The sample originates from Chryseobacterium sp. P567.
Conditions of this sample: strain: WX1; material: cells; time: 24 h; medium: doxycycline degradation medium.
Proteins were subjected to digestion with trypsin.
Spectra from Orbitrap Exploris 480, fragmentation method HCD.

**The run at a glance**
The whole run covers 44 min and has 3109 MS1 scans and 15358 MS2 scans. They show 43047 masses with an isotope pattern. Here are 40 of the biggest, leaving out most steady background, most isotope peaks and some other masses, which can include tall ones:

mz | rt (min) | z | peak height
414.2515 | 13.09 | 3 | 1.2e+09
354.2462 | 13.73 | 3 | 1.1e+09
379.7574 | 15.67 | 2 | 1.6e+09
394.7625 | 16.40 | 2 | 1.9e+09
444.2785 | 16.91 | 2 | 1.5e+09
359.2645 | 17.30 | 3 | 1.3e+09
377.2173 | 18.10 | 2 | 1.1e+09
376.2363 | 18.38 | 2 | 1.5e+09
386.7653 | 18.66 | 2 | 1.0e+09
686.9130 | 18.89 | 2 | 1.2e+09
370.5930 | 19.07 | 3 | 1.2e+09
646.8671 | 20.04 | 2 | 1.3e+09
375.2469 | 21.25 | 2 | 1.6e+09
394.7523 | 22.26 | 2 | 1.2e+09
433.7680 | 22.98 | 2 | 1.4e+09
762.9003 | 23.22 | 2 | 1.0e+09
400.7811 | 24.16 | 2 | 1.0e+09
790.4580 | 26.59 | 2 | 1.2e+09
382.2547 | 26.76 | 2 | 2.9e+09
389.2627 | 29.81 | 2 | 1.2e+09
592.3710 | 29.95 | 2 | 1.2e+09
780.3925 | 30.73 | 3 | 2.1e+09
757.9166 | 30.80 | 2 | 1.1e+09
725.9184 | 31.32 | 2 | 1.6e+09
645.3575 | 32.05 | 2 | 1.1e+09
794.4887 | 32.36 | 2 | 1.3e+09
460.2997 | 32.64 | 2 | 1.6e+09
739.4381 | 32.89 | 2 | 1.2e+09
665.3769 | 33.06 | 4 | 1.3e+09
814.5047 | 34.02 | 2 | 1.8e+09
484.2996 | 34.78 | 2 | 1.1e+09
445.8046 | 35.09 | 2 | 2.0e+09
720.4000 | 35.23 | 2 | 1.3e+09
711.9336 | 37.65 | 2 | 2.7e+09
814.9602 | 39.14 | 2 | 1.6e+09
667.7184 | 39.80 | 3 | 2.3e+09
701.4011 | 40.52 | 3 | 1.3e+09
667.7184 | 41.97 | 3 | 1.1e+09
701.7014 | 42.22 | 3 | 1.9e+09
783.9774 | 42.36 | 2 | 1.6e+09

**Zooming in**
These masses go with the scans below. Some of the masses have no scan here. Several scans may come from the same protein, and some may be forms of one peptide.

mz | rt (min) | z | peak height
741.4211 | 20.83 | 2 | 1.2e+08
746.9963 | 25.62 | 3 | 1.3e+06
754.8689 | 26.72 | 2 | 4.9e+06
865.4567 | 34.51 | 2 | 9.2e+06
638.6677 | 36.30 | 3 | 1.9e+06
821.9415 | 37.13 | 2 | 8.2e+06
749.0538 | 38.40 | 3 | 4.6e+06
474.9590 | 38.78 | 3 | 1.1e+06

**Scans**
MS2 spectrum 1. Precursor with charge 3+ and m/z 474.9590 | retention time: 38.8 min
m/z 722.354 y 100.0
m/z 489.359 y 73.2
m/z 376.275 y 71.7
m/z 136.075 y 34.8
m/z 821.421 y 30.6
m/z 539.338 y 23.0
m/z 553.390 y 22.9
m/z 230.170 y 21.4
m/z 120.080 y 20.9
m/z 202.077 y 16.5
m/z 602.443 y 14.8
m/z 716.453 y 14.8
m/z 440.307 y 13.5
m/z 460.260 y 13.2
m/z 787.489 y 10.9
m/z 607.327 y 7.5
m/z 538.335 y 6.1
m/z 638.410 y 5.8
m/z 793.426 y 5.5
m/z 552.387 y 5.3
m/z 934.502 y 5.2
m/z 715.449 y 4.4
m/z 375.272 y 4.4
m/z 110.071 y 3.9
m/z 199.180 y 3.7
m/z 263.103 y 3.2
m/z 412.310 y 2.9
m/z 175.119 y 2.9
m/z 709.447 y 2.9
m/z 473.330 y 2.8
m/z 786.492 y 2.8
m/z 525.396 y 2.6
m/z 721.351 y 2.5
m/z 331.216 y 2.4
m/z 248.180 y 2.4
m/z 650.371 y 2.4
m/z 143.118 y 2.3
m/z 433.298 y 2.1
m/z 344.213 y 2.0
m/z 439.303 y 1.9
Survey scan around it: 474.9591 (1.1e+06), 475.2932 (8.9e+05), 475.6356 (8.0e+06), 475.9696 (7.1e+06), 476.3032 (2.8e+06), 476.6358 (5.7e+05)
Matches:
  [+229.1629]-TEFDVILK[+229.1629] (confidence 99%)
Protein: Large ribosomal subunit protein bL12 (rplL, A0A1Z3W4W9, Chryseobacterium indologenes)
Peak labels: y1 at 376.275, y2 at 489.359, y3 at 602.443, b1 at 331.216, b2 at 460.260, b3 at 607.327, b4 at 722.354, b5 at 821.421, b6 at 934.502, a5 at 793.426, int(FD) at 263.103, imm F at 120.080, whole tag at 230.170

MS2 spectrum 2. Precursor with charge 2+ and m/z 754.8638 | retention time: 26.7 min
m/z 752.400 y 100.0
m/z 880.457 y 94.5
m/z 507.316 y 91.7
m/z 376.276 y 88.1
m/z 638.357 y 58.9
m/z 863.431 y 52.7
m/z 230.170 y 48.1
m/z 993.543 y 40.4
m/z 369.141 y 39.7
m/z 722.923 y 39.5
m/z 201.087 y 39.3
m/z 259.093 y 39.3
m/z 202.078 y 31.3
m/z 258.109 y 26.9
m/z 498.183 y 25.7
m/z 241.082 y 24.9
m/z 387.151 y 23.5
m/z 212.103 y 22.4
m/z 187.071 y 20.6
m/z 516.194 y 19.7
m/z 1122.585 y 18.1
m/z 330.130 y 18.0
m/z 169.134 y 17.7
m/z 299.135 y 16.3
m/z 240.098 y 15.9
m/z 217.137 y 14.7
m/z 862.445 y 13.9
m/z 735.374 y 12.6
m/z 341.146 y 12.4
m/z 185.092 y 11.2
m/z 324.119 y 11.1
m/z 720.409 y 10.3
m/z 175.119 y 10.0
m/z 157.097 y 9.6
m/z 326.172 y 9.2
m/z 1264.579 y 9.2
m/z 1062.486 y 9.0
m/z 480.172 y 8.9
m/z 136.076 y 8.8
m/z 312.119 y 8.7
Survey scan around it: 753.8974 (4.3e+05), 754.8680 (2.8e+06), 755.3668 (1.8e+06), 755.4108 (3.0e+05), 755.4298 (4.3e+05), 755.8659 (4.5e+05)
Matches:
  EGAEEIQNMMK[+229.1629] (confidence 90%)
Protein: Phospho-sugar mutase (EG352_04050, A0AAD0YTC9, Chryseobacterium indologenes)
Peak labels: y1 at 376.276, y2 at 507.316, y3 at 638.357, y4 at 752.400, y5 at 880.457, y6 at 993.543, y7 at 1122.585, b2 at 187.071, b3 at 258.109, b4 at 387.151, b5 at 516.194, y4-NH3 at 735.374, y5-NH3 at 863.431, b3-H2O at 240.098, b4-H2O at 369.141, b5-H2O at 498.183, int(AE) at 201.087, int(EE-H2O) at 241.082, int(EE) at 259.093, int(AEE-H2O) at 312.119, int(AEE) at 330.130, whole tag at 230.170

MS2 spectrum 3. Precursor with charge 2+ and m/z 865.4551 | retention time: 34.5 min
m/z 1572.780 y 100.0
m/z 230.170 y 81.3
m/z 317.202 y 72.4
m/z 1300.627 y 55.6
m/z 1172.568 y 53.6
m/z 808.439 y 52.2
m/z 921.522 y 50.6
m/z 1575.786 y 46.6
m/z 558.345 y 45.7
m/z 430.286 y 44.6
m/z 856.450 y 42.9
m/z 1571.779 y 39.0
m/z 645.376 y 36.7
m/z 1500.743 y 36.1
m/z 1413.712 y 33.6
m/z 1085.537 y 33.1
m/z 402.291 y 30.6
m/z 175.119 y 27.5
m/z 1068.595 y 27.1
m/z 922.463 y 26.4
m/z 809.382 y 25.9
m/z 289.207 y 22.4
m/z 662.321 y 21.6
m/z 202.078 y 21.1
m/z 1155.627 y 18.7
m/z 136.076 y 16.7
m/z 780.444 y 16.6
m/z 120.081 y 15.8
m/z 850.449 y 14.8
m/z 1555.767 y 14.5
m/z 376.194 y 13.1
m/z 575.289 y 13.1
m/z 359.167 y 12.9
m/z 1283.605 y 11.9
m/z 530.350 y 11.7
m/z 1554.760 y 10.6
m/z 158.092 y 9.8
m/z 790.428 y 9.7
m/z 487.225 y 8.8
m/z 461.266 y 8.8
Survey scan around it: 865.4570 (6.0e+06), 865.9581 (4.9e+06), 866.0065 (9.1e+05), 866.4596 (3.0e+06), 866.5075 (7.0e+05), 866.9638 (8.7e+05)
Matches:
  [+229.1629]-SIQSYLFSAQGGSR (confidence 99%)
Protein: SusC/RagA family TonB-linked outer membrane protein (EU348_04210, A0A411DJ50, Chryseobacterium indologenes)
Peak labels: y1 at 175.119, y4 at 376.194, y6 at 575.289, y7 at 662.321, y8 at 809.382, y10 at 1085.537, y11 at 1172.568, y12 at 1300.627, y13 at 1413.712, b1 at 317.202, b2 at 430.286, b3 at 558.345, b4 at 645.376, b5 at 808.439, b6 at 921.522, b7 at 1068.595, b8 at 1155.627, y1-NH3 at 158.092, y4-NH3 at 359.167, y5-NH3 at 487.225, y12-NH3 at 1283.605, b5-H2O at 790.428, a1 at 289.207, a2 at 402.291, a3 at 530.350, a5 at 780.444, precursor-H2O^2+ at 856.450, imm F at 120.081, imm Y at 136.076, whole tag at 230.170

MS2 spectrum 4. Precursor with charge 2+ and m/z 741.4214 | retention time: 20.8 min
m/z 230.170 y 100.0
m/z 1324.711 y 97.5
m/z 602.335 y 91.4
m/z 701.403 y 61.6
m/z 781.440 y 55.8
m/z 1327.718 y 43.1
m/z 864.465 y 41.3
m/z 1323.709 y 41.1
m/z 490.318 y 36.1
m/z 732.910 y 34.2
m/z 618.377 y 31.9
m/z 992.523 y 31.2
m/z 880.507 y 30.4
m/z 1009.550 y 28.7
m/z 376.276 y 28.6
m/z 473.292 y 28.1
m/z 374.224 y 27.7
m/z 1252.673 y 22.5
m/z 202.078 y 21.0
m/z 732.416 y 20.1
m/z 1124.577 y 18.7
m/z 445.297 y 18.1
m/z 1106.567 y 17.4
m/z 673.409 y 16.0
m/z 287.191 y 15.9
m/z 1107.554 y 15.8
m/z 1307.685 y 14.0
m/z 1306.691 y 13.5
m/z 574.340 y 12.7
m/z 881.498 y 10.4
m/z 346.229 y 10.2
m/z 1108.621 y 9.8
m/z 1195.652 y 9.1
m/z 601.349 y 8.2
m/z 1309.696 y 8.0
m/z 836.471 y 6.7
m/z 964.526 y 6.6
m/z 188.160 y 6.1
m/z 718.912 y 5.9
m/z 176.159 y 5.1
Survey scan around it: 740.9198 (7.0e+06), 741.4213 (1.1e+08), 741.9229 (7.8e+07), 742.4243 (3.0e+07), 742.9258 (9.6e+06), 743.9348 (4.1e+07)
Matches:
  [+229.1629]-GSVEVYQNK[+229.1629] (confidence 99%)
Protein: SusC/RagA family TonB-linked outer membrane protein (EU348_04210, A0A411DJ50, Chryseobacterium indologenes)
Peak labels: y1 at 376.276, y2 at 490.318, y3 at 618.377, y4 at 781.440, y5 at 880.507, y6 at 1009.550, y7 at 1108.621, y8 at 1195.652, b1 at 287.191, b2 at 374.224, b3 at 473.292, b4 at 602.335, b5 at 701.403, b6 at 864.465, b7 at 992.523, b8 at 1106.567, y3-NH3 at 601.349, a2 at 346.229, a3 at 445.297, a4 at 574.340, a5 at 673.409, a6 at 836.471, a7 at 964.526, precursor-H2O^2+ at 732.416, precursor-NH3^2+ at 732.910, whole tag at 230.170

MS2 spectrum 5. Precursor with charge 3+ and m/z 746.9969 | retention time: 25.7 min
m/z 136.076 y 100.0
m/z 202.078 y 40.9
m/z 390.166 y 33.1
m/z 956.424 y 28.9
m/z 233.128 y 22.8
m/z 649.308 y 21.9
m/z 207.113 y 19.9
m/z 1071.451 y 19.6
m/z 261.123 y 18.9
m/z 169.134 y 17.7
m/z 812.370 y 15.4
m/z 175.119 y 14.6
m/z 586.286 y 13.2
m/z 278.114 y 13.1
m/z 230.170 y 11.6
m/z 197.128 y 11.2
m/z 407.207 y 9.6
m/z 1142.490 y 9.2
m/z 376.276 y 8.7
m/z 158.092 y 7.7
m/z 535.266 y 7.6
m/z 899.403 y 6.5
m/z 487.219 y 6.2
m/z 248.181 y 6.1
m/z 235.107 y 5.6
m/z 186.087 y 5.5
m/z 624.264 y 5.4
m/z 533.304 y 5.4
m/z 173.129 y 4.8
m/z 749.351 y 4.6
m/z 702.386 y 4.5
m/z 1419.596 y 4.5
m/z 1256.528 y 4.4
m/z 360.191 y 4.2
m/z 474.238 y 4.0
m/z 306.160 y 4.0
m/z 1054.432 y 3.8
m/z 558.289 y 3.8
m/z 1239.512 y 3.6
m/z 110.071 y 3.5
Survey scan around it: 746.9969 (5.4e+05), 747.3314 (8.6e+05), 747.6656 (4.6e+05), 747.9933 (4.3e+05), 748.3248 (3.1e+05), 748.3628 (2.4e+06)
Matches:
  YAPYEPVYNADGSYNQTMR (confidence 99%)
Protein: SusC/RagA family TonB-linked outer membrane protein (EU348_04210, A0A411DJ50, Chryseobacterium indologenes)
Peak labels: y1 at 175.119, y2 at 306.160, y3 at 407.207, y4 at 535.266, y5 at 649.308, y6 at 812.370, y7 at 899.403, y8 at 956.424, y9 at 1071.451, y10 at 1142.490, y11 at 1256.528, y12 at 1419.596, b2 at 235.107, b5 at 624.264, y1-NH3 at 158.092, y9-NH3 at 1054.432, y11-NH3 at 1239.512, a2 at 207.113, int(PV-CO) at 169.134, int(NA) at 186.087, int(PV) at 197.128, int(PY-CO) at 233.128, int(PY) at 261.123, int(YN) at 278.114, int(PVY) at 360.191, int(PYE) at 390.166, int(PYEP) at 487.219, int(PYEPV) at 586.286, int(PYEPVY) at 749.351, imm Y at 136.076

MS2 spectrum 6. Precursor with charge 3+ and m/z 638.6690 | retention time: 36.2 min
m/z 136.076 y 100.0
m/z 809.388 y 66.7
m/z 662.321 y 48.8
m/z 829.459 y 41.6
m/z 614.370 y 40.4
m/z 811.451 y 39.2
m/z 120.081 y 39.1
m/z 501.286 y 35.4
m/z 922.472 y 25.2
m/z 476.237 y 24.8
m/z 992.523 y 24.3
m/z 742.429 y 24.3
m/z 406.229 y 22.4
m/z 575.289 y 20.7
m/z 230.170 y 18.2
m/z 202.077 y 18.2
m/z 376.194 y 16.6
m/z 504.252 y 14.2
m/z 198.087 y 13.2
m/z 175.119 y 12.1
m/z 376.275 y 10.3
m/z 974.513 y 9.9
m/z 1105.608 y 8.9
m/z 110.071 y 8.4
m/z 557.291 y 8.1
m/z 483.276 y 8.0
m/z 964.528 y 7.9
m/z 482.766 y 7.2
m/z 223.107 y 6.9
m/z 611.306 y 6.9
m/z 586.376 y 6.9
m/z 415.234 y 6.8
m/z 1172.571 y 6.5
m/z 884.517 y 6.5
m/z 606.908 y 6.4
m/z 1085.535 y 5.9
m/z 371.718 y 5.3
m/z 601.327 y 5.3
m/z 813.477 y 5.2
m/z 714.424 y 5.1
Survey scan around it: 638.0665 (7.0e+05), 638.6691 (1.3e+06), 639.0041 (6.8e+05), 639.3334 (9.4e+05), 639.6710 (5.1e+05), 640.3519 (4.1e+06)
Compared with scan 3, this peptide measures about 184.09 Da heavier. Shared peaks include that scan's y1, y4, y6, y7, y8, y10 and y11. Shifted by that mass: scan 3's b1 to 501.286 (b3 here), b2 to 614.370 (b4 here), b3 to 742.429 (b5 here), b4 to 829.459 (b6 here), b5 to 992.523 (b7 here).
Matches:
  [+229.1629]-PSSIQSYLFSAQGGSR (confidence 99%)
Protein: SusC/RagA family TonB-linked outer membrane protein (EU348_04210, A0A411DJ50, Chryseobacterium indologenes)
Peak labels: y1 at 175.119, y4 at 376.194, y5 at 504.252, y6 at 575.289, y7 at 662.321, y8 at 809.388, y9 at 922.472, y10 at 1085.535, y11 at 1172.571, b3 at 501.286, b4 at 614.370, b5 at 742.429, b6 at 829.459, b7 at 992.523, b8 at 1105.608, b3-H2O at 483.276, b6-H2O at 811.451, b7-H2O at 974.513, a4 at 586.376, a7 at 964.528, imm F at 120.081, imm Y at 136.076, whole tag at 230.170

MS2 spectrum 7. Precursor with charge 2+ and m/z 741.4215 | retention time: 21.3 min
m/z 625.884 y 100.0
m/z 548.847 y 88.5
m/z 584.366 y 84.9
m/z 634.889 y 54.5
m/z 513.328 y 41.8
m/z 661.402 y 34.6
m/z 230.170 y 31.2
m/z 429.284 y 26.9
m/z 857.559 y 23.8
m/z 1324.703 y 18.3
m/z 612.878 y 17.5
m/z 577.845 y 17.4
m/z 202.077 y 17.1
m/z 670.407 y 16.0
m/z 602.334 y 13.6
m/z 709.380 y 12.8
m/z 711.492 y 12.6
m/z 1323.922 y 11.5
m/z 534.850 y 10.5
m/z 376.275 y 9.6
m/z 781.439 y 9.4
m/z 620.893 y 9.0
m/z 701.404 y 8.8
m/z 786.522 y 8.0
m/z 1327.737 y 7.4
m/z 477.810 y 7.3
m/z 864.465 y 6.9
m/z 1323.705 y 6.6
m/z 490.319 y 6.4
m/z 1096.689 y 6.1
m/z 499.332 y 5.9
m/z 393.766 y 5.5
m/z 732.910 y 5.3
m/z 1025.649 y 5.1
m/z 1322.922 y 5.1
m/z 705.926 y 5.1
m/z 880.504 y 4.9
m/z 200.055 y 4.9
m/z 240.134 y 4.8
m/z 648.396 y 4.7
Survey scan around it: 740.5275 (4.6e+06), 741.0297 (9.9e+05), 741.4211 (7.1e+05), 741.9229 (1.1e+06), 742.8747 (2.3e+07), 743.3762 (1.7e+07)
The same precursor as scan 4. Recurring here: that scan's b4, b5, b6, y1, y2, y4 and y5.
Matches:
  [+229.1629]-GSVEVYQNK[+229.1629] (confidence 90%)
Protein: SusC/RagA family TonB-linked outer membrane protein (EU348_04210, A0A411DJ50, Chryseobacterium indologenes)
Peak labels: y1 at 376.275, y2 at 490.319, y4 at 781.439, y5 at 880.504, b4 at 602.334, b5 at 701.404, b6 at 864.465, precursor-NH3^2+ at 732.910, whole tag at 230.170

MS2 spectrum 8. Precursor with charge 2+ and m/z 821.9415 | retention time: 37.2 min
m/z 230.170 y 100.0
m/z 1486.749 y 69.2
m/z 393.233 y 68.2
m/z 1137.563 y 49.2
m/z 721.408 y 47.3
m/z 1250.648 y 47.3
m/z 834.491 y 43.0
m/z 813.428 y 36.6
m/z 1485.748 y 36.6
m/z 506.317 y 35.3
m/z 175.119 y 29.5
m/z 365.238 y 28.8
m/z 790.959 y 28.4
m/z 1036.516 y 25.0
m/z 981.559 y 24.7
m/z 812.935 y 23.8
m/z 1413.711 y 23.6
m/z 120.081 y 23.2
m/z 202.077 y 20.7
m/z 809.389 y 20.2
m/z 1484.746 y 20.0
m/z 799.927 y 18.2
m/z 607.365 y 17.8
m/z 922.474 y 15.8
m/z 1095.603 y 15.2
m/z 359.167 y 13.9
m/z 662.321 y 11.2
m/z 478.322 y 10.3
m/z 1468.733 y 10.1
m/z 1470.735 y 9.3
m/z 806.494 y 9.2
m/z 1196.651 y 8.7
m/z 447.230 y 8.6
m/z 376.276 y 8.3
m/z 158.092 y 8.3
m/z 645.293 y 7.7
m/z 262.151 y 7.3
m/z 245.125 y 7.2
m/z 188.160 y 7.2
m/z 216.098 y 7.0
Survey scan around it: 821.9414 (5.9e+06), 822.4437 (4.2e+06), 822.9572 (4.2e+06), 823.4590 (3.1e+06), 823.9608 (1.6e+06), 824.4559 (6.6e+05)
Compared with scan 3, this peptide measures about 87.03 Da lighter. The peaks in common include that scan's y1, y7 and y8. Moved by the same mass: that scan's b5 to 721.408 (b4 here), b6 to 834.491 (b5 here), b7 to 981.559 (b6 here).
Matches:
  [+229.1629]-IQSYLFSAQGGSR (confidence 85%)
Protein: SusC/RagA family TonB-linked outer membrane protein (EU348_04210, A0A411DJ50, Chryseobacterium indologenes)
Peak labels: y1 at 175.119, y2 at 262.151, y7 at 662.321, y8 at 809.389, y9 at 922.474, b4 at 721.408, b5 at 834.491, b6 at 981.559, y1-NH3 at 158.092, y2-NH3 at 245.125, y4-NH3 at 359.167, y7-NH3 at 645.293, a5 at 806.494, precursor-H2O^2+ at 812.935, precursor-NH3^2+ at 813.428, imm F at 120.081, whole tag at 230.170

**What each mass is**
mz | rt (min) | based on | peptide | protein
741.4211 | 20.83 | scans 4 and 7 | [+229.1629]-GSVEVYQNK[+229.1629] | SusC/RagA family TonB-linked outer membrane protein (A0A411DJ50)
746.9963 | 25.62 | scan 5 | YAPYEPVYNADGSYNQTMR | SusC/RagA family TonB-linked outer membrane protein (A0A411DJ50)
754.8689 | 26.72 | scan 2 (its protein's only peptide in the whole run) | EGAEEIQNMMK[+229.1629] | Phospho-sugar mutase (A0AAD0YTC9) (rests on one peptide)
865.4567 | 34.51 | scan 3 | [+229.1629]-SIQSYLFSAQGGSR | SusC/RagA family TonB-linked outer membrane protein (A0A411DJ50)
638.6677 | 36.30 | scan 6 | [+229.1629]-PSSIQSYLFSAQGGSR | SusC/RagA family TonB-linked outer membrane protein (A0A411DJ50)
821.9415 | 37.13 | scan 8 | [+229.1629]-IQSYLFSAQGGSR | SusC/RagA family TonB-linked outer membrane protein (A0A411DJ50)
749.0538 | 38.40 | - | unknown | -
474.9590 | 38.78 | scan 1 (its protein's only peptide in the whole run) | [+229.1629]-TEFDVILK[+229.1629] | rplL (rests on one peptide)

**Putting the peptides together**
- Scans 3, 4, 5, 6, 7 and 8: 5 peptides of SusC/RagA family TonB-linked outer membrane protein (EU348_04210, A0A411DJ50, Chryseobacterium indologenes). These scans cover residues 235-250, 322-340 and 626-634 of its 931 residues.